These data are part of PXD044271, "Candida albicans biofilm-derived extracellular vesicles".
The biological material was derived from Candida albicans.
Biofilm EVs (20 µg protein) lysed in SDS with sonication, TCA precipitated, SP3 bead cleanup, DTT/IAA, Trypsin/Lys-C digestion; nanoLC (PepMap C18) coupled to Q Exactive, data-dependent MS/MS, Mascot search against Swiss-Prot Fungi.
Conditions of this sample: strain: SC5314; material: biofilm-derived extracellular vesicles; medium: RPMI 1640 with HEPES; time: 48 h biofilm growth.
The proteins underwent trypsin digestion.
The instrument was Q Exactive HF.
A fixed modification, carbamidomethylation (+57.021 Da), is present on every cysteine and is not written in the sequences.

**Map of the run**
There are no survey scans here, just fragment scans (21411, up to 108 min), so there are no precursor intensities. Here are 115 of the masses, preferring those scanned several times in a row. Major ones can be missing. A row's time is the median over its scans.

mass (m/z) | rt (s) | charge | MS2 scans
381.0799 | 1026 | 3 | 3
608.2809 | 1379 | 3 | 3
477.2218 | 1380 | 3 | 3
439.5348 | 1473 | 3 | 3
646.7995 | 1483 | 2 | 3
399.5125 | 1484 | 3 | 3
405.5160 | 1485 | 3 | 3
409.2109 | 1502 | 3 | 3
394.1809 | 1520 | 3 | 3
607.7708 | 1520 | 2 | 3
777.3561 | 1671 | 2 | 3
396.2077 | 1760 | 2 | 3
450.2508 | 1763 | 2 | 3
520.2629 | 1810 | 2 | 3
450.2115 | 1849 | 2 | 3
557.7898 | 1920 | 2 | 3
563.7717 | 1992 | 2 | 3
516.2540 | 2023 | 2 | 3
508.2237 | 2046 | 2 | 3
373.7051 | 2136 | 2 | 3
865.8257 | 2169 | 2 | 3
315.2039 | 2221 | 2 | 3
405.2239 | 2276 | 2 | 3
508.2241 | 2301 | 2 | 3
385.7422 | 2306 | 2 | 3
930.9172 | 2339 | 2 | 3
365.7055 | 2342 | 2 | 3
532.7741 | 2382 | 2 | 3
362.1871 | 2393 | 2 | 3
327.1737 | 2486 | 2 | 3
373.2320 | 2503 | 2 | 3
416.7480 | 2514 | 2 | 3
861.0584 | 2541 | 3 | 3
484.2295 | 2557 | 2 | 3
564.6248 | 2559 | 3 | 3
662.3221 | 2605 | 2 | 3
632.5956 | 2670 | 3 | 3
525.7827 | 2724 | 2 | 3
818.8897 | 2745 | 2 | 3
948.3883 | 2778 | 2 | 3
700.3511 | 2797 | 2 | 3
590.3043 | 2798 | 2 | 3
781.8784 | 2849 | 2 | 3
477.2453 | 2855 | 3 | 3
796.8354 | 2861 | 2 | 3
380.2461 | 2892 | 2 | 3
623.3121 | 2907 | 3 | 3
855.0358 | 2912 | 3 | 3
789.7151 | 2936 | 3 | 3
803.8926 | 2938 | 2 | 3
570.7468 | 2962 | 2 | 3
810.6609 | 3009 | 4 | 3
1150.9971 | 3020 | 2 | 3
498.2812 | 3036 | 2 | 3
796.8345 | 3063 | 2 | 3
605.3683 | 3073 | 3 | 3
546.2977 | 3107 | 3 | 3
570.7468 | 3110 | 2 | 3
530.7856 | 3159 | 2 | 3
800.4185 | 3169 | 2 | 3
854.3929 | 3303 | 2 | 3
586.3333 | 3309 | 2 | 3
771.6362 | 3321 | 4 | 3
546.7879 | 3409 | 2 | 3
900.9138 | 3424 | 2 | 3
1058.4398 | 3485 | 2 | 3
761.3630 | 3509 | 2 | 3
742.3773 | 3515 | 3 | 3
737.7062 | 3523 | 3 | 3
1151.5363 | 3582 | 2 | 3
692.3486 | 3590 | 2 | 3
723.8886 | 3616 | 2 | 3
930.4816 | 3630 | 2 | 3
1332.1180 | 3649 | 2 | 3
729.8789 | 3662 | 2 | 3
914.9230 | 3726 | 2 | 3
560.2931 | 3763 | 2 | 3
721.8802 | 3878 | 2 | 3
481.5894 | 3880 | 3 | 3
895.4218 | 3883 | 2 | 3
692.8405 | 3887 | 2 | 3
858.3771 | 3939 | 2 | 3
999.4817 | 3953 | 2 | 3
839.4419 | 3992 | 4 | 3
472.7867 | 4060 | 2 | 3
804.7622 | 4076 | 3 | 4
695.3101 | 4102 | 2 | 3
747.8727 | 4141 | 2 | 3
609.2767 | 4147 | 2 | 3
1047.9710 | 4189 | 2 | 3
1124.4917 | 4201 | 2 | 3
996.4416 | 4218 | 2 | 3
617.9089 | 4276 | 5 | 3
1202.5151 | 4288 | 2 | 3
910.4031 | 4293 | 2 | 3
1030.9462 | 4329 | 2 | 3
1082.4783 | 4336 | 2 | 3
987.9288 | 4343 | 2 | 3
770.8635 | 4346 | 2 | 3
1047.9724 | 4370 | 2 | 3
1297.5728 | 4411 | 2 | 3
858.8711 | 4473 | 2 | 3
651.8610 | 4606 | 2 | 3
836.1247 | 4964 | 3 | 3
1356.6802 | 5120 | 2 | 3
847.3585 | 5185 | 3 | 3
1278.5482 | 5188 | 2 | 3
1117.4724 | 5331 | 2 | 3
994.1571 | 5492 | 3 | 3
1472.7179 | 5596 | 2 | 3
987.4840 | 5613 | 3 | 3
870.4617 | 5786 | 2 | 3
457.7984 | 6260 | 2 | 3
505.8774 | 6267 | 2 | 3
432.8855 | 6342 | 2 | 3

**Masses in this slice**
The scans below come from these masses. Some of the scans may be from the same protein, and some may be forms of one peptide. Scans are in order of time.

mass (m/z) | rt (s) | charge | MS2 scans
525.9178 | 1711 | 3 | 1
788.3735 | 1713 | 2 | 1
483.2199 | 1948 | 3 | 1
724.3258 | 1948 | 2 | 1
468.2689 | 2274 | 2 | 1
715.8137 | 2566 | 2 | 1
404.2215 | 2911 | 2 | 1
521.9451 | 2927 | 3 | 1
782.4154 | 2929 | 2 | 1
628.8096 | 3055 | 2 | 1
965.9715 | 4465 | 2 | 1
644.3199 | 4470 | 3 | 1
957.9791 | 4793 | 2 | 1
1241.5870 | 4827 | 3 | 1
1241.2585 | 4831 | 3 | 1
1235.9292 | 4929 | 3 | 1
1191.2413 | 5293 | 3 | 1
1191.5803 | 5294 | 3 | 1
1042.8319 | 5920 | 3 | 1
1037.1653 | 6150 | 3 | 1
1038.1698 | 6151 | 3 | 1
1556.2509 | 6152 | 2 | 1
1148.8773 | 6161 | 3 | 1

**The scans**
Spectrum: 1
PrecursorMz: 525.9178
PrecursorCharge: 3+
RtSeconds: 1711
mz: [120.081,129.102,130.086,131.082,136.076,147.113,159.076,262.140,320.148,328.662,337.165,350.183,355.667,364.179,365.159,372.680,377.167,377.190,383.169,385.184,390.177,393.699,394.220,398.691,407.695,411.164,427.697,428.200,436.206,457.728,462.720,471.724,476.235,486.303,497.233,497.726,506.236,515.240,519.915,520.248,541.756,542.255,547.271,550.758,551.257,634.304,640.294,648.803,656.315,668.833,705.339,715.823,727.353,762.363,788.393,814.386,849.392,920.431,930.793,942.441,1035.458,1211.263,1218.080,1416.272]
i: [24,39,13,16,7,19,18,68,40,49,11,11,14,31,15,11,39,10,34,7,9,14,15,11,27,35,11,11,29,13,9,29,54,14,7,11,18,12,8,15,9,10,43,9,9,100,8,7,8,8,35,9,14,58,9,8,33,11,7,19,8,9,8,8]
Leading candidate: KQHFDASGASAVDDK
Est. probability: 0.99
Protein: AAA family ATPase (CDC48, Q59WG3)
Peak annotations: 120.08 [b2-H2O++]; 129.10 [y1-H2O]; 130.09 [y1-NH3]; 131.08 [int(AS-CO)]; 147.11 [y1]; 159.08 [int(AS)]; 262.14 [y2]; 320.15 [b5-NH3++]; 328.66 [b5++]; 355.67 [b6-NH3++]; 364.18 [b6++]; 372.68 [y8-H2O++]; 377.17 [y3]; 377.19 [b3-NH3]; 394.22 [b3]; 398.69 [b7-H2O++]; 407.70 [b7++]; 427.70 [b8-NH3++]; 428.20 [b8-NH3++ isotope]; 436.21 [b8++]; 462.72 [b9-H2O++]; 471.72 [b9++]; 476.24 [y4]; 506.24 [b10-H2O++]; 515.24 [b10++]; 519.92 [precursor-H2O+++]; 520.25 [precursor-NH3+++]; 541.76 [b11-H2O++]; 542.26 [b11-H2O++ isotope]; 547.27 [y5]; 550.76 [b11++]; 551.26 [b11++ isotope]; 634.30 [y6]; 648.80 [b13-H2O++]; 656.32 [b5]; 705.34 [y7]; 727.35 [b6]; 762.36 [y8]; 814.39 [b7]; 849.39 [y9]; 920.43 [y10]; 942.44 [b9]; 1035.46 [y11]

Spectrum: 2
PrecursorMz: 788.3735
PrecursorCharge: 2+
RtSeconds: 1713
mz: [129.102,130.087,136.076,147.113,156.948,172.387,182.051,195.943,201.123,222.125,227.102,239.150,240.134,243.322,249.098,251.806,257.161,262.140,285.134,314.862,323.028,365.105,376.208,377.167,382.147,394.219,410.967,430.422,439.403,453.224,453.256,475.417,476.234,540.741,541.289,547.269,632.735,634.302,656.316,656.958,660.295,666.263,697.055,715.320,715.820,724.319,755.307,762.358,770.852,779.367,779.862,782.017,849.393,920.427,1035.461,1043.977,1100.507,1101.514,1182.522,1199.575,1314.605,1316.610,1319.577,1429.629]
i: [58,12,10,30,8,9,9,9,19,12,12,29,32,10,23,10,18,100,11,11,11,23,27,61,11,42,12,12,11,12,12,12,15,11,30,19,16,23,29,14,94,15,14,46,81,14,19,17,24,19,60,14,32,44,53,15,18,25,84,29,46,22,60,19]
The same neutral mass as scan 1, in a different charge state and at about the same time. The peaks in common include scan 1's y3, y4, y5, y6, y8, y9, y10 and y11.
Leading candidate: KQHFDASGASAVDDK
Est. probability: 0.99
Protein: AAA family ATPase (CDC48, Q59WG3)
Peak annotations: 129.10 [y1-H2O]; 130.09 [y1-NH3]; 147.11 [y1]; 239.15 [b2-H2O]; 240.13 [b2-NH3]; 257.16 [b2]; 262.14 [y2]; 285.13 [int(HF)]; 376.21 [b3-H2O]; 377.17 [y3]; 394.22 [b3]; 476.23 [y4]; 541.29 [b4]; 547.27 [y5]; 634.30 [y6]; 656.32 [b5]; 660.30 [y13++]; 715.32 [b14++]; 715.82 [y14-NH3++]; 724.32 [y14++]; 762.36 [y8]; 779.37 [precursor-H2O++]; 779.86 [precursor-NH3++]; 849.39 [y9]; 920.43 [y10]; 1035.46 [y11]; 1100.51 [b11]; 1182.52 [y12]; 1199.58 [b12]; 1314.61 [b13]; 1319.58 [y13]; 1429.63 [b14]

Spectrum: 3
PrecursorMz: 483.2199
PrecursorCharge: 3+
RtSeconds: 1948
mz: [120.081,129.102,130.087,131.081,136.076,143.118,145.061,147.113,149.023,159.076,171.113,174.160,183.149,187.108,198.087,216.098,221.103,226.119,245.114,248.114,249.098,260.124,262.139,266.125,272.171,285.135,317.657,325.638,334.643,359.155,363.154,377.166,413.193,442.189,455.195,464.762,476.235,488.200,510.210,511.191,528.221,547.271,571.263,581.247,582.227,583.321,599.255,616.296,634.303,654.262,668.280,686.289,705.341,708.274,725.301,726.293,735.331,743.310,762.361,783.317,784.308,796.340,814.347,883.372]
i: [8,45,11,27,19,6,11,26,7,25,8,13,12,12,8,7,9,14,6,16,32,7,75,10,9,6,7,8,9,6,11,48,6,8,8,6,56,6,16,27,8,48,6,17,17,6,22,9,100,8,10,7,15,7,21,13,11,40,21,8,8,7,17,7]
Against scan 1, the neutral mass is about 128.09 Da lighter. Shared peaks include that scan's y1, y2, y3, y4, y5, y6, y7 and y8. Shifted by that mass: scan 1's b3 to 266.13 (b2 here), b5 to 528.22 (b4 here), b6 to 599.26 (b5 here), b7 to 686.29 (b6 here), b9 to 814.35 (b8 here).
Leading candidate: QHFDASGASAVDDK
Est. probability: 0.99
Protein: AAA family ATPase (CDC48, Q59WG3)
Peak annotations: 120.08 [imm(F)]; 129.10 [y1-H2O]; 130.09 [y1-NH3]; 131.08 [int(AS-CO)]; 143.12 [int(AV-CO)]; 145.06 [int(SG)]; 147.11 [y1]; 159.08 [int(AS)]; 171.11 [int(AV)]; 198.09 [int(ASG-H2O)]; 216.10 [int(ASG)]; 245.11 [y2-NH3]; 248.11 [b2-H2O]; 249.10 [b2-NH3]; 262.14 [y2]; 266.13 [b2]; 285.14 [int(HF)]; 317.66 [y6++]; 334.64 [b6-H2O++]; 359.16 [y3-H2O]; 363.15 [b7-H2O++]; 377.17 [y3]; 413.19 [b3]; 442.19 [b9-H2O++]; 476.24 [y4]; 510.21 [b4-H2O]; 511.19 [b4-NH3]; 528.22 [b4]; 547.27 [y5]; 571.26 [a5]; 581.25 [b5-H2O]; 582.23 [b5-NH3]; 599.26 [b5]; 616.30 [y6-H2O]; 634.30 [y6]; 668.28 [b6-H2O]; 686.29 [b6]; 705.34 [y7]; 725.30 [b7-H2O]; 743.31 [b7]; 762.36 [y8]; 796.34 [b8-H2O]; 814.35 [b8]; 883.37 [b9-H2O]

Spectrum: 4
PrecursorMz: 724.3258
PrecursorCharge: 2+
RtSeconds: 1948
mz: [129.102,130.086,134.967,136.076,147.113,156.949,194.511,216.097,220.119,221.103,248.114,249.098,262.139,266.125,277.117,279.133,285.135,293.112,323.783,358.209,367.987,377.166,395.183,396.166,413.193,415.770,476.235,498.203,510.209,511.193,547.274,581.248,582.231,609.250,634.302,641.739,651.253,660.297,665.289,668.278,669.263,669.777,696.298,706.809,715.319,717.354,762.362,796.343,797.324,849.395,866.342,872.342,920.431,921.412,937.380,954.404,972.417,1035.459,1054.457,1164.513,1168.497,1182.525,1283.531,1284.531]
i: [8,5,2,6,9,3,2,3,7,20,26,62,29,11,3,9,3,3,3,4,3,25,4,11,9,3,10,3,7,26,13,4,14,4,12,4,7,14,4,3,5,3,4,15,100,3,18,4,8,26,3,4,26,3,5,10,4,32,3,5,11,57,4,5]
The same neutral mass as scan 3, in a different charge state and at about the same time. Recurring here: that scan's b3, y1, y2, y3, y4, y5, y6 and y8.
Leading candidate: QHFDASGASAVDDK
Est. probability: 0.99
Protein: AAA family ATPase (CDC48, Q59WG3)
Peak annotations: 129.10 [y1-H2O]; 130.09 [y1-NH3]; 147.11 [y1]; 216.10 [int(ASG)]; 248.11 [b2-H2O]; 249.10 [b2-NH3]; 262.14 [y2]; 266.13 [b2]; 285.14 [int(HF)]; 377.17 [y3]; 395.18 [b3-H2O]; 396.17 [b3-NH3]; 413.19 [b3]; 476.24 [y4]; 510.21 [b4-H2O]; 511.19 [b4-NH3]; 547.27 [y5]; 581.25 [b5-H2O]; 582.23 [b5-NH3]; 634.30 [y6]; 660.30 [y13++]; 668.28 [b6-H2O]; 669.26 [b6-NH3]; 715.32 [precursor-H2O++]; 762.36 [y8]; 796.34 [b8-H2O]; 797.32 [b8-NH3]; 849.40 [y9]; 920.43 [y10]; 954.40 [b10-H2O]; 972.42 [b10]; 1035.46 [y11]; 1054.46 [b11-NH3]; 1164.51 [y12-H2O]; 1168.50 [b12-H2O]; 1182.53 [y12]; 1283.53 [b13-H2O]; 1284.53 [b13-H2O isotope]

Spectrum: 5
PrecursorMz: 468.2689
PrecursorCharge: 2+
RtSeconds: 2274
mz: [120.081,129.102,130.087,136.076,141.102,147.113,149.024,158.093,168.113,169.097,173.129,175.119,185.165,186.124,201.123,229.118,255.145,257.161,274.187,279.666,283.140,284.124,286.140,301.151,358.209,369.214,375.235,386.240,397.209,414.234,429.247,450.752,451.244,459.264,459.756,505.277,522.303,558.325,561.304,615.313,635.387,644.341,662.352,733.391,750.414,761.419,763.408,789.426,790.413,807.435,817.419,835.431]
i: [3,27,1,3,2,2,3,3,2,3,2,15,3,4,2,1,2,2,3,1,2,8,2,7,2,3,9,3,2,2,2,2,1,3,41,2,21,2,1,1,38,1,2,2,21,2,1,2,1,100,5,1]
Leading candidate: KGDLFTVR
Est. probability: 0.99
Protein: AAA family ATPase (CDC48, Q59WG3)
Peak annotations: 120.08 [imm(F)]; 158.09 [y1-NH3]; 168.11 [b2-H2O]; 169.10 [b2-NH3]; 173.13 [int(TV-CO)]; 175.12 [y1]; 186.12 [b2]; 201.12 [int(TV)]; 229.12 [int(DL)]; 257.16 [y2-NH3]; 274.19 [y2]; 283.14 [b3-H2O]; 284.12 [b3-NH3]; 286.14 [int(GDL)]; 301.15 [b3]; 358.21 [y3-NH3]; 375.24 [y3]; 386.24 [a4]; 397.21 [b4-NH3]; 414.23 [b4]; 459.26 [precursor-H2O++]; 459.76 [precursor-NH3++]; 505.28 [y4-NH3]; 522.30 [y4]; 561.30 [b5]; 635.39 [y5]; 644.34 [b6-H2O]; 662.35 [b6]; 733.39 [y6-NH3]; 750.41 [y6]; 761.42 [b7]; 789.43 [y7-H2O]; 790.41 [y7-NH3]; 807.44 [y7]

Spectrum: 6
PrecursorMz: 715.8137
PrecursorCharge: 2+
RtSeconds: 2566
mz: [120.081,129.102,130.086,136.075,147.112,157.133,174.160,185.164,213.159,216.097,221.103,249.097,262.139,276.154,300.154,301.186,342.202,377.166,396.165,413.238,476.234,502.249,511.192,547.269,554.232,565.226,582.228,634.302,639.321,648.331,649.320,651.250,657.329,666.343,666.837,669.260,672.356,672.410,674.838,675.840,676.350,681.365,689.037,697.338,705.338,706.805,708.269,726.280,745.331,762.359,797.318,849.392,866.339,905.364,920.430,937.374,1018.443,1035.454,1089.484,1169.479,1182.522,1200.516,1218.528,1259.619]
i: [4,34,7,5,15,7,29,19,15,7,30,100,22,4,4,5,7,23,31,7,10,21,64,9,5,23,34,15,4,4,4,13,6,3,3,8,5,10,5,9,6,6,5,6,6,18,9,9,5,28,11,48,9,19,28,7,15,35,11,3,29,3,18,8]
Compared with scan 4, this peptide measures about 17.02 Da lighter. Recurring here: that scan's y4, y5, y6, y8, y9, y10, y11 and y12. Moved by the same mass: scan 4's b2 to 249.10, b3 to 396.17.
Leading candidate: [-17.0265]-QHFDASGASAVDDK
Est. probability: 0.99
Protein: AAA family ATPase (CDC48, Q59WG3)
Peak annotations: 120.08 [imm(F)]; 129.10 [y1-H2O]; 130.09 [y1-NH3]; 147.11 [y1]; 216.10 [int(ASG)]; 221.10 [a2]; 249.10 [b2]; 262.14 [y2]; 377.17 [y3]; 396.17 [b3]; 476.23 [y4]; 511.19 [b4]; 547.27 [y5]; 554.23 [a5]; 582.23 [b5]; 634.30 [y6]; 651.25 [b6-H2O]; 669.26 [b6]; 705.34 [y7]; 706.81 [precursor-H2O++]; 708.27 [b7-H2O]; 726.28 [b7]; 745.33 [y8-NH3]; 762.36 [y8]; 797.32 [b8]; 849.39 [y9]; 866.34 [b9-H2O]; 920.43 [y10]; 937.37 [b10-H2O]; 1035.45 [y11]; 1169.48 [b12]; 1182.52 [y12]

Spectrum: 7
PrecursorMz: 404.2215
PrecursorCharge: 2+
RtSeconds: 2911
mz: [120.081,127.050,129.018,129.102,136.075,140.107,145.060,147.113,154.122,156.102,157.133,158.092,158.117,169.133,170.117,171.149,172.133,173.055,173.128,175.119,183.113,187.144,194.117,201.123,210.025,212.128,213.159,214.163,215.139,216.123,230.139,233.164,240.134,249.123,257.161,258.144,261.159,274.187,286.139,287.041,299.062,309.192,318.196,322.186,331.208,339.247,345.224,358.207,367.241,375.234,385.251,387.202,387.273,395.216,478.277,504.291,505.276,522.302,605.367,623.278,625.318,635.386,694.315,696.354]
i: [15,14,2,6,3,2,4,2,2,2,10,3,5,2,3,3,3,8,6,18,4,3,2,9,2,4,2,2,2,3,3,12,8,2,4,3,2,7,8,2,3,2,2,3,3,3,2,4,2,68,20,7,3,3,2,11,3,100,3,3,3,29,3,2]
Relative to scan 5, the neutral mass is about 128.09 Da lighter. Shared peaks include scan 5's y1, y2, y3, y4 and y5. Shifted by that mass: scan 5's b3 to 173.06 (b2 here), b4 to 286.14 (b3 here).
Leading candidate: GDLFTVR
Est. probability: 0.90
Protein: AAA family ATPase (CDC48, Q59WG3)
Peak annotations: 120.08 [imm(F)]; 145.06 [a2]; 158.09 [y1-NH3]; 173.06 [b2]; 173.13 [int(TV-CO)]; 175.12 [y1]; 183.11 [int(TV-H2O)]; 201.12 [int(TV)]; 233.16 [int(LF-CO)]; 249.12 [int(FT)]; 257.16 [y2-NH3]; 258.14 [a3]; 261.16 [int(LF)]; 274.19 [y2]; 286.14 [b3]; 309.19 [y5-H2O++]; 318.20 [y5++]; 358.21 [y3-NH3]; 375.23 [y3]; 395.22 [precursor-H2O++]; 504.29 [y4-H2O]; 505.28 [y4-NH3]; 522.30 [y4]; 635.39 [y5]

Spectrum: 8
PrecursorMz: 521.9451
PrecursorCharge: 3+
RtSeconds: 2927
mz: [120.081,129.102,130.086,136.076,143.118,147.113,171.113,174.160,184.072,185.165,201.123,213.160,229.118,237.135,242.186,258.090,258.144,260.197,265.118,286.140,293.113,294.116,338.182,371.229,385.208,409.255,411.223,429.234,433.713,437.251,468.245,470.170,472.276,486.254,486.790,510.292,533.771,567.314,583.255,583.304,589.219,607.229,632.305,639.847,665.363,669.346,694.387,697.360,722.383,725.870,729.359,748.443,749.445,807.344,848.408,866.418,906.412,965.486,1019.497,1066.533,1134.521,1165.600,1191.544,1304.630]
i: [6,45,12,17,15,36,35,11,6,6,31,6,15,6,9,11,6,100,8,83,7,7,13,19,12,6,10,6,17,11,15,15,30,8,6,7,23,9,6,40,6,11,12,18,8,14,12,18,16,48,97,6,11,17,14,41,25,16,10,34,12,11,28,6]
Leading candidate: LGDIVTVHPCPDIK
Est. probability: 0.99
Protein: AAA family ATPase (CDC48, Q59WG3)
Peak annotations: 129.10 [y1-H2O]; 130.09 [y1-NH3]; 143.12 [a2]; 147.11 [y1]; 171.11 [b2]; 185.17 [int(IV-CO)]; 201.12 [int(VT)]; 213.16 [int(IV)]; 229.12 [int(DI)]; 237.14 [int(VH)]; 242.19 [y2-H2O]; 258.09 [int(PC)]; 258.14 [a3]; 260.20 [y2]; 286.14 [b3]; 338.18 [int(TVH)]; 385.21 [int(GDIV)]; 429.23 [int(DIVT)]; 433.71 [y7++]; 437.25 [int(VTVH)]; 470.17 [int(PCPD)]; 472.28 [y4]; 533.77 [y9++]; 583.26 [int(PCPDI)]; 583.30 [y10++]; 632.31 [y5]; 639.85 [y11++]; 697.36 [y12++]; 725.87 [y13++]; 729.36 [y6]; 848.41 [y7-H2O]; 866.42 [y7]; 965.49 [y8]; 1066.53 [y9]; 1165.60 [y10]; 1304.63 [b12]

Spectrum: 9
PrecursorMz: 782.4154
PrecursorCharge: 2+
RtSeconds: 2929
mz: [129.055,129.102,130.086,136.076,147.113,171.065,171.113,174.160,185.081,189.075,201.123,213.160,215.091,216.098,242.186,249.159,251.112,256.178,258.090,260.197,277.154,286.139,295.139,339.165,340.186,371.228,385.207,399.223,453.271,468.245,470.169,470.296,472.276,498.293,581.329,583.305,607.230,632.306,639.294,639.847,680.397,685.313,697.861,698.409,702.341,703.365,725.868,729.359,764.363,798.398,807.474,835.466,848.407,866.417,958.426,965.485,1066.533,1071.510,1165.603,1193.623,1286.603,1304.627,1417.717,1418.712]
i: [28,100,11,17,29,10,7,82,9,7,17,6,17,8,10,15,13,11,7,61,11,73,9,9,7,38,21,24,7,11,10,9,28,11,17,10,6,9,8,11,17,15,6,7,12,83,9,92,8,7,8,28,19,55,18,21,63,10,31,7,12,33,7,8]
The same neutral mass as scan 8, at another charge and at about the same time. Shared peaks include scan 8's y6, y7, y8, y9, y10, y10++, y11++ and y13++.
Leading candidate: LGDIVTVHPCPDIK
Est. probability: 0.99
Protein: AAA family ATPase (CDC48, Q59WG3)
Peak annotations: 129.10 [y1-H2O]; 130.09 [y1-NH3]; 147.11 [y1]; 171.11 [b2]; 201.12 [int(VT)]; 213.16 [int(IV)]; 242.19 [y2-H2O]; 258.09 [int(PC)]; 260.20 [y2]; 286.14 [b3]; 371.23 [a4]; 385.21 [int(GDIV)]; 399.22 [b4]; 470.17 [int(PCPD)]; 470.30 [a5]; 472.28 [y4]; 498.29 [b5]; 581.33 [b6-H2O]; 583.31 [y10++]; 632.31 [y5]; 639.85 [y11++]; 680.40 [b7-H2O]; 698.41 [b7]; 725.87 [y13++]; 729.36 [y6]; 807.47 [a8]; 835.47 [b8]; 848.41 [y7-H2O]; 866.42 [y7]; 965.49 [y8]; 1066.53 [y9]; 1165.60 [y10]; 1304.63 [b12]; 1417.72 [b13]; 1418.71 [b13 isotope]

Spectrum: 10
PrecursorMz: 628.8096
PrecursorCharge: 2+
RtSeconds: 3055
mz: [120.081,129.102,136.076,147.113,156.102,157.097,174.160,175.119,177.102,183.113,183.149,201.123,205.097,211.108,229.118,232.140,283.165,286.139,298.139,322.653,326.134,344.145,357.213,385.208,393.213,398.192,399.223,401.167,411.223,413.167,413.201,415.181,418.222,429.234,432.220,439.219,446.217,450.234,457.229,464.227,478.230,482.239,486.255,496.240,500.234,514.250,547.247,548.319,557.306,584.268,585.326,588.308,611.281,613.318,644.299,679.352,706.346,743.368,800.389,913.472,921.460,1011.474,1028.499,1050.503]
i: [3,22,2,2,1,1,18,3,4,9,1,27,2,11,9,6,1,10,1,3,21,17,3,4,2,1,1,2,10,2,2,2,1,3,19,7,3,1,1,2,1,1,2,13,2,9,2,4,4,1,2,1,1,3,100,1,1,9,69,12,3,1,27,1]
Leading candidate: EVDIGVPDAEGR
Est. probability: 0.99
Protein: AAA family ATPase (CDC48, Q59WG3)
Peak annotations: 129.10 [int(GV-CO)]; 157.10 [int(GV)]; 175.12 [y1]; 201.12 [a2]; 211.11 [b2-H2O]; 229.12 [b2]; 232.14 [y2]; 286.14 [int(DIG)]; 322.65 [y6++]; 326.13 [b3-H2O]; 344.15 [b3]; 385.21 [int(VDIG)]; 413.17 [int(PDAE)]; 429.23 [a4]; 432.22 [y4]; 439.22 [b4-H2O]; 457.23 [b4]; 486.26 [a5]; 496.24 [b5-H2O]; 514.25 [b5]; 547.25 [y5]; 585.33 [a6]; 613.32 [b6]; 644.30 [y6]; 743.37 [y7]; 800.39 [y8]; 913.47 [y9]; 1011.47 [y10-NH3]; 1028.50 [y10]

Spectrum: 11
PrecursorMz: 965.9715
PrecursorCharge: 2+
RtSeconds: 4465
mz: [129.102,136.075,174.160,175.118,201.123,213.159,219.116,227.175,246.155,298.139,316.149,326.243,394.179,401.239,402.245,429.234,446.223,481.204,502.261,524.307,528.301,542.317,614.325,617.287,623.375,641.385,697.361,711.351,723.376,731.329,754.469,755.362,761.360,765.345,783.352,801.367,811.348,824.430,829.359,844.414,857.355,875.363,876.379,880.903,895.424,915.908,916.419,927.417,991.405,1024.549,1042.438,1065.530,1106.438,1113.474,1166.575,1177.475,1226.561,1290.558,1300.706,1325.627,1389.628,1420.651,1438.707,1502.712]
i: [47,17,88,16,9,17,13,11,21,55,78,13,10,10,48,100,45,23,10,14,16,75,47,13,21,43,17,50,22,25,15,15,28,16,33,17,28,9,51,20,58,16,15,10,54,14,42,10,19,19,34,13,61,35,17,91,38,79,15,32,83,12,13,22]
Leading candidate: DTVLIVLADDDM[+15.9949]PDGVAR
Est. probability: 0.99
Protein: AAA family ATPase (CDC48, Q59WG3)
Peak annotations: 175.12 [y1]; 201.12 [int(TV)]; 213.16 [int(VL)]; 227.18 [int(LI)]; 246.16 [y2]; 298.14 [b3-H2O]; 316.15 [b3]; 326.24 [int(VLI)]; 401.24 [a4]; 402.25 [y4]; 429.23 [b4]; 524.31 [b5-H2O]; 542.32 [b5]; 614.33 [y6]; 623.38 [b6-H2O]; 641.39 [b6]; 697.36 [y7-CH4SO]; 754.47 [b7]; 761.36 [y7]; 876.38 [y8]; 927.42 [y9-CH4SO]; 991.41 [y9]; 1042.44 [y10-CH4SO]; 1106.44 [y10]; 1113.47 [y11-CH4SO]; 1177.48 [y11]; 1226.56 [y12-CH4SO]; 1290.56 [y12]; 1325.63 [y13-CH4SO]; 1389.63 [y13]; 1438.71 [y14-CH4SO]; 1502.71 [y14]

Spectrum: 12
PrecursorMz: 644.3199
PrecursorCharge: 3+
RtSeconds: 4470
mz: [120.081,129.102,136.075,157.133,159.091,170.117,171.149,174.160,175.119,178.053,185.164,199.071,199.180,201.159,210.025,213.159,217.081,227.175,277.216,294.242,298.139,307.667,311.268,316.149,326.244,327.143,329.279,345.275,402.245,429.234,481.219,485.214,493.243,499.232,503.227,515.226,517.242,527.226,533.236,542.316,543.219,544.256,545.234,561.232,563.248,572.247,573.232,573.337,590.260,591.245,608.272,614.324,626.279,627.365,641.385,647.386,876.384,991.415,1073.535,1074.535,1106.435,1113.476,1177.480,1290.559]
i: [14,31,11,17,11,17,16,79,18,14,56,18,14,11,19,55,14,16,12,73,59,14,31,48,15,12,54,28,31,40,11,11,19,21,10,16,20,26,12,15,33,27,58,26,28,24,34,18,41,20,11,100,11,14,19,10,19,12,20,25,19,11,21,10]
The same neutral mass as scan 11, at another charge and at about the same time. The peaks in common include scan 11's y1, y4, y6, y8, y9, y10, y11 and y12.
Leading candidate: DTVLIVLADDDM[+15.9949]PDGVAR
Est. probability: 0.99
Protein: AAA family ATPase (CDC48, Q59WG3)
Peak annotations: 175.12 [y1]; 199.07 [b2-H2O]; 217.08 [b2]; 298.14 [b3-H2O]; 307.67 [y6++]; 316.15 [b3]; 326.24 [int(VLI)]; 402.25 [y4]; 429.23 [b4]; 542.32 [b5]; 614.32 [y6]; 641.39 [b6]; 876.38 [y8]; 991.42 [y9]; 1106.44 [y10]; 1113.48 [y11-CH4SO]; 1177.48 [y11]; 1290.56 [y12]

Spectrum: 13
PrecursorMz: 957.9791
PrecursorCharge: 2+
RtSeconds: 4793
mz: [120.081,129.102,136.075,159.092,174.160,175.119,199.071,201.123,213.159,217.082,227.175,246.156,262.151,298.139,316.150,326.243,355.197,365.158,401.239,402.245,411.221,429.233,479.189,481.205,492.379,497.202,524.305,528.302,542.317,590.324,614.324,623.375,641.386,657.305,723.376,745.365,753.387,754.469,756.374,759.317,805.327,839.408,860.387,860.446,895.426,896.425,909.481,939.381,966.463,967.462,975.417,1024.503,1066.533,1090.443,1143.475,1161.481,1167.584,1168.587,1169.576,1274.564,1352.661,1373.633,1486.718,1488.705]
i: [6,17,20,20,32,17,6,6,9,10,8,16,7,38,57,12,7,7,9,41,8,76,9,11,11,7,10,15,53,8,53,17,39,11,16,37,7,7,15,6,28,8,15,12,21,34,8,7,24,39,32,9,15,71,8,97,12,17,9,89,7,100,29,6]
Compared with scan 11, this peptide measures about 15.98 Da lighter. Recurring here: scan 11's b4, b5, b6, b7, y1, y2, y4 and y6. Shifted by that mass: that scan's y7 to 745.37, y8 to 860.39, y9 to 975.42, y10 to 1090.44, y11 to 1161.48.
Leading candidate: DTVLIVLADDDMPDGVAR
Est. probability: 0.99
Protein: AAA family ATPase (CDC48, Q59WG3)
Peak annotations: 175.12 [y1]; 199.07 [b2-H2O]; 201.12 [int(TV)]; 213.16 [int(VL)]; 217.08 [b2]; 227.18 [int(LI)]; 246.16 [y2]; 298.14 [b3-H2O]; 316.15 [b3]; 326.24 [int(VLI)]; 401.24 [a4]; 402.25 [y4]; 411.22 [b4-H2O]; 429.23 [b4]; 524.31 [b5-H2O]; 542.32 [b5]; 614.32 [y6]; 623.38 [b6-H2O]; 641.39 [b6]; 745.37 [y7]; 754.47 [b7]; 860.39 [y8]; 975.42 [y9]; 1090.44 [y10]; 1143.48 [y11-H2O]; 1161.48 [y11]; 1274.56 [y12]; 1373.63 [y13]; 1486.72 [y14]

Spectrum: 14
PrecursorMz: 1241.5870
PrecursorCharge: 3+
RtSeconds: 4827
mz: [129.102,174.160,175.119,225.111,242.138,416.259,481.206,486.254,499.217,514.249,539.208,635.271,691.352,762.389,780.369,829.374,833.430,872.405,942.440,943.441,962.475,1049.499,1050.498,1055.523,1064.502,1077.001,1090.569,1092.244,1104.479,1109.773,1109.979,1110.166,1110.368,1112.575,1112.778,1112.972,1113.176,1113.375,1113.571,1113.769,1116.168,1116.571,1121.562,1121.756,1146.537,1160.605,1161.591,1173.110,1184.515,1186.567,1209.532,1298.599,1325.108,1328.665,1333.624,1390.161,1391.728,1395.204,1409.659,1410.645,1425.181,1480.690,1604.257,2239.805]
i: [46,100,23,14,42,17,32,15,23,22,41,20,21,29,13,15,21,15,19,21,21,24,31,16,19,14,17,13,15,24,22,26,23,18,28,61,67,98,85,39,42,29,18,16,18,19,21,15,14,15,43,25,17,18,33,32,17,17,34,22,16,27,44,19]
Leading candidate: LADDVDLEAIASETHGFVGADIASLCSEAAM[+15.9949]QQIR as its M+3 isotope
Est. probability: 0.90
Protein: AAA family ATPase (CDC48, Q59WG3)
Peak annotations: 175.12 [y1]; 416.26 [y3]; 486.25 [a5]; 514.25 [b5]; 691.35 [y5]; 762.39 [y6]; 833.43 [y7]; 942.44 [b9]; 943.44 [b9 isotope]; 962.48 [y8]; 1049.50 [y9]; 1050.50 [y9 isotope]; 1055.52 [b10]; 1209.53 [y10]; 1409.66 [y12]; 1425.18 [y27++]; 1480.69 [y13]

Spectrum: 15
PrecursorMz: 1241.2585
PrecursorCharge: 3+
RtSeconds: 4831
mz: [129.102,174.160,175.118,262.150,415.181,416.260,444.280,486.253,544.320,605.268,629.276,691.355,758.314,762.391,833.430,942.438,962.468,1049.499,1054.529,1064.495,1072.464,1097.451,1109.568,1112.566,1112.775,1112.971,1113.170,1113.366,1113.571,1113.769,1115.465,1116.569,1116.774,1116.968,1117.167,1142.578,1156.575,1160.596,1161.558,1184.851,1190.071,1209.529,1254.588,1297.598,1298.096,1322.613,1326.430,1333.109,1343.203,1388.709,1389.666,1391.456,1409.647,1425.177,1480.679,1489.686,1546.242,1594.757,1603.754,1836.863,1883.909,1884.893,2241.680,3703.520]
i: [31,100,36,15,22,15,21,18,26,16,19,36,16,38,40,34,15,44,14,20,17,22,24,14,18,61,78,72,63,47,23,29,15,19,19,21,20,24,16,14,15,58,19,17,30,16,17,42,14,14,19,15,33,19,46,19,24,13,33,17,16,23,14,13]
Leading candidate: LADDVDLEAIASETHGFVGADIASLCSEAAM[+15.9949]QQIR as its M+2 isotope
Est. probability: 0.99
Protein: AAA family ATPase (CDC48, Q59WG3)
Peak annotations: 175.12 [y1]; 415.18 [b4]; 416.26 [y3]; 544.32 [y4]; 605.27 [y10++]; 629.28 [b6]; 691.36 [y5]; 762.39 [y6]; 833.43 [y7]; 942.44 [b9]; 962.47 [y8]; 1049.50 [y9]; 1209.53 [y10]; 1297.60 [y24++]; 1298.10 [y24++ isotope]; 1322.61 [y11]; 1333.11 [y25++]; 1389.67 [y26++]; 1409.65 [y12]; 1425.18 [y27++]; 1480.68 [y13]; 1489.69 [y28++]; 1546.24 [y29++]; 1594.76 [y30-H2O++]; 1603.75 [y30++]; 1836.86 [y17]; 1883.91 [b18]

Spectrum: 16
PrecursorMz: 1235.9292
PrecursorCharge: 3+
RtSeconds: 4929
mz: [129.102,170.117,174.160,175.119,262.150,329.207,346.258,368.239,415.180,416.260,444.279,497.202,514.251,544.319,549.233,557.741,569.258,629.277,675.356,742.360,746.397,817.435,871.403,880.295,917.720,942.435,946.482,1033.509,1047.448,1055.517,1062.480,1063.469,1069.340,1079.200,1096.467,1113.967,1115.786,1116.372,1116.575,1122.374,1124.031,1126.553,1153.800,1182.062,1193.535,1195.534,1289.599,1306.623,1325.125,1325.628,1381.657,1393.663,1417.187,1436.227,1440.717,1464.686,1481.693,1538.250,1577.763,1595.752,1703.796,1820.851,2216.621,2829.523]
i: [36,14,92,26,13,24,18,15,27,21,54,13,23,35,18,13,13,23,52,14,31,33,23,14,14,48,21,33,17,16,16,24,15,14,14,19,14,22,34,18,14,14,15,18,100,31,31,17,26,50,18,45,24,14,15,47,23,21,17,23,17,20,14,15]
Leading candidate: LADDVDLEAIASETHGFVGADIASLCSEAAMQQIR as its M+2 isotope
Est. probability: 0.99
Protein: AAA family ATPase (CDC48, Q59WG3)
Peak annotations: 175.12 [y1]; 415.18 [b4]; 416.26 [y3]; 514.25 [b5]; 544.32 [y4]; 629.28 [b6]; 675.36 [y5]; 742.36 [b7]; 746.40 [y6]; 817.44 [y7]; 871.40 [b8]; 942.44 [b9]; 946.48 [y8]; 1033.51 [y9]; 1055.52 [b10]; 1126.55 [b11]; 1193.54 [y10]; 1289.60 [y24++]; 1306.62 [y11]; 1325.13 [y25++]; 1325.63 [y25++ isotope]; 1381.66 [y26++]; 1393.66 [y12]; 1417.19 [y27++]; 1464.69 [y13]; 1481.69 [y28++]; 1538.25 [y29++]; 1577.76 [y14]; 1595.75 [y30++]; 1820.85 [y17]

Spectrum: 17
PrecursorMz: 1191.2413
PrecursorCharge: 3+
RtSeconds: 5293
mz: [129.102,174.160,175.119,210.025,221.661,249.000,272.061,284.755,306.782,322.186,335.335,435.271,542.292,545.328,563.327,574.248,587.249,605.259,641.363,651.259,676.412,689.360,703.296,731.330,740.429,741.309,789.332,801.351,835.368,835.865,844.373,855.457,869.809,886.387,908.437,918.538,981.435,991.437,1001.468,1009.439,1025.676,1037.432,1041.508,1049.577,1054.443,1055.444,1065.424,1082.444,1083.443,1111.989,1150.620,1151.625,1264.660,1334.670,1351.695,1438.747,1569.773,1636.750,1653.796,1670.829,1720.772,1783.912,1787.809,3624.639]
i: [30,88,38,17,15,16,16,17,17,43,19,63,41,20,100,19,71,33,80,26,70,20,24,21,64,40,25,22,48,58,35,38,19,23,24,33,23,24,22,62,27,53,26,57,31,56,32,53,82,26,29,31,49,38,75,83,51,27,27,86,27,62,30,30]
Leading candidate: KDNALVVDDATNDDN[+0.9840]SVITMSSNTMELLQLFR as its M+1 isotope
Est. probability: 0.40
Alternative assignments: KDNALVVDDATN[+0.9840]DDNSVITMSSNTMELLQLFR as its M+1 isotope, 0.35; KDNALVVDDATNDDNSVITMSSNTMELLQLFR as its M+2 isotope, 0.15
Protein: AAA family ATPase (CDC48, Q59WG3)
Peak annotations (best match): 175.12 [y1]; 322.19 [y2]; 435.27 [y3]; 542.29 [b5]; 563.33 [y4]; 641.36 [b6]; 676.41 [y5]; 740.43 [b7]; 801.35 [b15++]; 835.87 [b16-H2O++]; 855.46 [b8]; 918.54 [y7]; 1001.47 [b19++]; 1041.51 [b10]; 1049.58 [y8]; 1150.62 [y9]; 1151.63 [y9 isotope]; 1264.66 [y10]; 1334.67 [y11-NH3]; 1351.70 [y11]; 1438.75 [y12]; 1569.77 [y13]; 1653.80 [y14-NH3]; 1670.83 [y14]; 1783.91 [y15]; 1787.81 [b17]

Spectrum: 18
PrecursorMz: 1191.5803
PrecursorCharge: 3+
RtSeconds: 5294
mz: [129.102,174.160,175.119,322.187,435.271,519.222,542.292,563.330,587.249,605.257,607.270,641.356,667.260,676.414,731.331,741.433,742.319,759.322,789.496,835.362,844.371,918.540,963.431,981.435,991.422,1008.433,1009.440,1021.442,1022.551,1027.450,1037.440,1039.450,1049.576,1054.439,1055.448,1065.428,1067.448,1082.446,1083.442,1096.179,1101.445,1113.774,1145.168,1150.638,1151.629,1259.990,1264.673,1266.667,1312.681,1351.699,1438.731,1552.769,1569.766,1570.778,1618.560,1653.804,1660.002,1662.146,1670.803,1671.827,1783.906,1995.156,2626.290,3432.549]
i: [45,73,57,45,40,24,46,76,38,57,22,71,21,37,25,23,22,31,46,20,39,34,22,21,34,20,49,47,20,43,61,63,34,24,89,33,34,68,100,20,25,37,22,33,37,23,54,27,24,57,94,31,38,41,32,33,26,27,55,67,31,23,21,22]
Leading candidate: KDNALVVDDATNDDNSVITMSSNTMELLQLFR as its M+3 isotope
Est. probability: 0.99
Protein: AAA family ATPase (CDC48, Q59WG3)
Peak annotations: 175.12 [y1]; 322.19 [y2]; 435.27 [y3]; 542.29 [b5]; 563.33 [y4]; 641.36 [b6]; 676.41 [y5]; 789.50 [y6]; 835.36 [b16-H2O++]; 844.37 [b16++]; 918.54 [y7]; 1049.58 [y8]; 1150.64 [y9]; 1264.67 [y10]; 1351.70 [y11]; 1438.73 [y12]; 1569.77 [y13]; 1570.78 [y13 isotope]; 1653.80 [y14-NH3]; 1670.80 [y14]; 1783.91 [y15]

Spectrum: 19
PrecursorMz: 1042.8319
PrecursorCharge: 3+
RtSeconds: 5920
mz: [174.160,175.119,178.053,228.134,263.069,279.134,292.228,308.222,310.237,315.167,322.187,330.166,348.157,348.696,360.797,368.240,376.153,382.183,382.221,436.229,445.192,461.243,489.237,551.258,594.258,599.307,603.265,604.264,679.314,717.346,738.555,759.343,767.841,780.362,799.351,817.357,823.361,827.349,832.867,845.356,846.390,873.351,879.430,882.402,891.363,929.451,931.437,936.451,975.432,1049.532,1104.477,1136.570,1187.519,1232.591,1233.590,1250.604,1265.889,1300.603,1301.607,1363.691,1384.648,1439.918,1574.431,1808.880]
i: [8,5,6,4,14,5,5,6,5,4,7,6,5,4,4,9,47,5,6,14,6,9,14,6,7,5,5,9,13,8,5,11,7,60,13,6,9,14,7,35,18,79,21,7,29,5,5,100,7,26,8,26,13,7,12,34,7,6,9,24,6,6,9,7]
Leading candidate: M[+15.9949]DLIDLEEETIDTEVLNSLGVTQDNFR as its M+1 isotope
Est. probability: 0.99
Protein: AAA family ATPase (CDC48, Q59WG3)
Peak annotations: 175.12 [y1]; 228.13 [int(LN)]; 263.07 [b2]; 315.17 [int(LNS)]; 322.19 [y2]; 330.17 [int(TID)]; 348.16 [a3]; 376.15 [b3]; 436.23 [y3]; 445.19 [int(DTEV)]; 461.24 [a4]; 489.24 [b4]; 551.26 [y4]; 604.26 [b5]; 679.31 [y5]; 717.35 [b6]; 780.36 [y6]; 846.39 [b7]; 879.43 [y7]; 936.45 [y8]; 975.43 [b8]; 1049.53 [y9]; 1104.48 [b9]; 1136.57 [y10]; 1187.52 [b10-H2O]; 1232.59 [y11-H2O]; 1233.59 [y11-NH3]; 1250.60 [y11]; 1300.60 [b11-H2O]; 1301.61 [b11-H2O isotope]; 1363.69 [y12]

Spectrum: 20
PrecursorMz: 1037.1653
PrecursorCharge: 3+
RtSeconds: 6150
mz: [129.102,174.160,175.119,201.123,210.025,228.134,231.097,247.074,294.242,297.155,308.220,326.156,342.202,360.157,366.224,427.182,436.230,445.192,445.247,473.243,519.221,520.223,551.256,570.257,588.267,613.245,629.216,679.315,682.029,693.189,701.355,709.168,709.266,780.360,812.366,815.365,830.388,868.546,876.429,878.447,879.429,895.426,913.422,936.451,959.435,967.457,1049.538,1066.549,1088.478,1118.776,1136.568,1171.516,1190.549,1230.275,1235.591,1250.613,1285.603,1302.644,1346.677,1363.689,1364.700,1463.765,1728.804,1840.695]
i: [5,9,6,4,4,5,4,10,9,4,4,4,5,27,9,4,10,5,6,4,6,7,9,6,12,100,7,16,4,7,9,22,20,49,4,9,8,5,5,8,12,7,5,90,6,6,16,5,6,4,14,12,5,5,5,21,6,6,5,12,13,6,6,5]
Leading candidate: MDLIDLEEETIDTEVLNSLGVTQDNFR
Est. probability: 0.99
Protein: AAA family ATPase (CDC48, Q59WG3)
Peak annotations: 175.12 [y1]; 201.12 [int(SL)]; 228.13 [int(LN)]; 231.10 [int(ET)]; 247.07 [b2]; 342.20 [int(DLI)]; 360.16 [b3]; 436.23 [y3]; 445.19 [int(DTEV)]; 445.25 [a4]; 473.24 [b4]; 551.26 [y4]; 570.26 [b5-H2O]; 588.27 [b5]; 679.32 [y5]; 701.36 [b6]; 780.36 [y6]; 830.39 [b7]; 879.43 [y7]; 936.45 [y8]; 959.44 [b8]; 1049.54 [y9]; 1088.48 [b9]; 1136.57 [y10]; 1171.52 [b10-H2O]; 1250.61 [y11]; 1346.68 [y12-NH3]; 1363.69 [y12]; 1364.70 [y12 isotope]

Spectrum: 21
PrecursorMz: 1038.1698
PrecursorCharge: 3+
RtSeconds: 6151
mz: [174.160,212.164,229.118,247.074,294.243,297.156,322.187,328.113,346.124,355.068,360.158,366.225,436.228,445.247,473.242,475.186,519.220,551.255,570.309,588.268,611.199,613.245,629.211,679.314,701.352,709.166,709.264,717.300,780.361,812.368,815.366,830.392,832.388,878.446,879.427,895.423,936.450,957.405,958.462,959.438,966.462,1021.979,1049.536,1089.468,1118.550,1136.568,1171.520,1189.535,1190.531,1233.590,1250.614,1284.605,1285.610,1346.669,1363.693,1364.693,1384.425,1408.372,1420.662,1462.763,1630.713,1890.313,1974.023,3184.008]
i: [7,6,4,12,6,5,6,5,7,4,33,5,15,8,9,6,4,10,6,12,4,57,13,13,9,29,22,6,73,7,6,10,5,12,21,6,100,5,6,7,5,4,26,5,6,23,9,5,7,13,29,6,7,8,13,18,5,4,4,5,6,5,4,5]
Leading candidate: MDLIDLEEETIDTEVLNSLGVTQDNFR as its M+3 isotope
Est. probability: 0.99
Protein: AAA family ATPase (CDC48, Q59WG3)
Peak annotations: 229.12 [int(DL)]; 247.07 [b2]; 322.19 [y2]; 328.11 [int(DTE-H2O)]; 346.12 [int(DTE)]; 360.16 [b3]; 436.23 [y3]; 445.25 [a4]; 473.24 [b4]; 551.26 [y4]; 588.27 [b5]; 679.31 [y5]; 701.35 [b6]; 780.36 [y6]; 830.39 [b7]; 879.43 [y7]; 936.45 [y8]; 959.44 [b8]; 1049.54 [y9]; 1118.55 [y10-H2O]; 1136.57 [y10]; 1171.52 [b10-H2O]; 1189.54 [b10]; 1190.53 [b10 isotope]; 1233.59 [y11-NH3]; 1250.61 [y11]; 1284.61 [b11-H2O]; 1285.61 [b11-H2O isotope]; 1346.67 [y12-NH3]; 1363.69 [y12]; 1364.69 [y12 isotope]; 1462.76 [y13]

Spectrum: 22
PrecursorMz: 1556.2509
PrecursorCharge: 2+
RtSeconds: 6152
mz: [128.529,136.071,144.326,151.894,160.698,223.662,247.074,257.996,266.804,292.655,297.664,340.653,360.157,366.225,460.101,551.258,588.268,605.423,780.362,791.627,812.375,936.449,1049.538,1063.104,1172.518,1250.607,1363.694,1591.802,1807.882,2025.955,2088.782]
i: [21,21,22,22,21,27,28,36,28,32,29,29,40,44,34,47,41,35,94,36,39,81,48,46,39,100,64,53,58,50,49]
Leading candidate: MDLIDLEEETIDTEVLNSLGVTQDNFR as its M+2 isotope
Est. probability: 0.90
Protein: AAA family ATPase (CDC48, Q59WG3)
Peak annotations: 247.07 [b2]; 360.16 [b3]; 551.26 [y4]; 588.27 [b5]; 780.36 [y6]; 812.38 [b7-H2O]; 936.45 [y8]; 1049.54 [y9]; 1250.61 [y11]; 1363.69 [y12]; 1591.80 [y14]; 1807.88 [y16]

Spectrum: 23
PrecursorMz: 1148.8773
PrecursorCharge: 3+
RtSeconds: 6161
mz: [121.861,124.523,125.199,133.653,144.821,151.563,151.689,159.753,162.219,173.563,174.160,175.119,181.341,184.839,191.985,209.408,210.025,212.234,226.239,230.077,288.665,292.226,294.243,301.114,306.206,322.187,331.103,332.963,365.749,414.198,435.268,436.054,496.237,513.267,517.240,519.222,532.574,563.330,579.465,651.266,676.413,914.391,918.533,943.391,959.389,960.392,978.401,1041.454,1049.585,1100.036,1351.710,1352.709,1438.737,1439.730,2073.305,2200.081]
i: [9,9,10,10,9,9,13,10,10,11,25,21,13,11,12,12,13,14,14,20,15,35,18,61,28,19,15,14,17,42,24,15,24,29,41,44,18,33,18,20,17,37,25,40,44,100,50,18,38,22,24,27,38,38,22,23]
Leading candidate: DNALVVDDATNDDNSVITMSSNTMELLQLFR as its M+3 isotope
Est. probability: 0.70
Alternative assignments: DNALVVDDATN[+0.9840]DDNSVITMSSNTMELLQLFR as its M+2 isotope, 0.10; DNALVVDDATNDDN[+0.9840]SVITMSSNTMELLQLFR as its M+2 isotope, 0.05
Protein: AAA family ATPase (CDC48, Q59WG3)
Peak annotations (best match): 175.12 [y1]; 230.08 [b2]; 301.11 [b3]; 322.19 [y2]; 414.20 [b4]; 435.27 [y3]; 496.24 [b5-NH3]; 513.27 [b5]; 563.33 [y4]; 676.41 [y5]; 918.53 [y7]; 1049.59 [y8]; 1100.04 [y19++]; 1351.71 [y11]; 1352.71 [y11 isotope]; 1438.74 [y12]; 1439.73 [y12 isotope]

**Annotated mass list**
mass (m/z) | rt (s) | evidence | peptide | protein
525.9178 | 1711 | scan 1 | KQHFDASGASAVDDK | CDC48
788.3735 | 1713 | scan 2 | KQHFDASGASAVDDK | CDC48
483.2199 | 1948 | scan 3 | QHFDASGASAVDDK | CDC48
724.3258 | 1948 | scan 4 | QHFDASGASAVDDK | CDC48
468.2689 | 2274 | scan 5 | KGDLFTVR | CDC48
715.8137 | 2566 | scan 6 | [-17.0265]-QHFDASGASAVDDK | CDC48
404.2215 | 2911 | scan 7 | GDLFTVR | CDC48
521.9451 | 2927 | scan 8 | LGDIVTVHPCPDIK | CDC48
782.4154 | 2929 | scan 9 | LGDIVTVHPCPDIK | CDC48
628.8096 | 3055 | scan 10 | EVDIGVPDAEGR | CDC48
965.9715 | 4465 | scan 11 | DTVLIVLADDDM[+15.9949]PDGVAR | CDC48
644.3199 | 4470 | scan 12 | DTVLIVLADDDM[+15.9949]PDGVAR | CDC48
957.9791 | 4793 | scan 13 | DTVLIVLADDDMPDGVAR | CDC48
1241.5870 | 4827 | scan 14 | LADDVDLEAIASETHGFVGADIASLCSEAAM[+15.9949]QQIR as its M+3 isotope | CDC48
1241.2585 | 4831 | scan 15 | LADDVDLEAIASETHGFVGADIASLCSEAAM[+15.9949]QQIR as its M+2 isotope | CDC48
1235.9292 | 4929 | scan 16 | LADDVDLEAIASETHGFVGADIASLCSEAAMQQIR as its M+2 isotope | CDC48
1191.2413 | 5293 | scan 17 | KDNALVVDDATNDDN[+0.9840]SVITMSSNTMELLQLFR as its M+1 isotope (uncertain) | CDC48
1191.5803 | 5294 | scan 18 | KDNALVVDDATNDDNSVITMSSNTMELLQLFR as its M+3 isotope | CDC48
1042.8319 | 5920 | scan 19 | M[+15.9949]DLIDLEEETIDTEVLNSLGVTQDNFR as its M+1 isotope | CDC48
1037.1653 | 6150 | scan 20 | MDLIDLEEETIDTEVLNSLGVTQDNFR | CDC48
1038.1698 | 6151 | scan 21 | MDLIDLEEETIDTEVLNSLGVTQDNFR as its M+3 isotope | CDC48
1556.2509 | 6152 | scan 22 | MDLIDLEEETIDTEVLNSLGVTQDNFR as its M+2 isotope | CDC48
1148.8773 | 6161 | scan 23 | DNALVVDDATNDDNSVITMSSNTMELLQLFR as its M+3 isotope (uncertain) | CDC48

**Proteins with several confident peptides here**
- Scans 1, 2, 3, 4, 5, 6, 7, 8, 9, 10, 11, 12, 13, 14, 15, 16, 17, 18, 19, 20, 21, 22 and 23: 11 peptides of AAA family ATPase (CDC48, Q59WG3). These scans cover residues 8-22, 33-64, 77-94, 107-120, 159-166, 377-388, 401-435 and 438-464 of its 826 residues.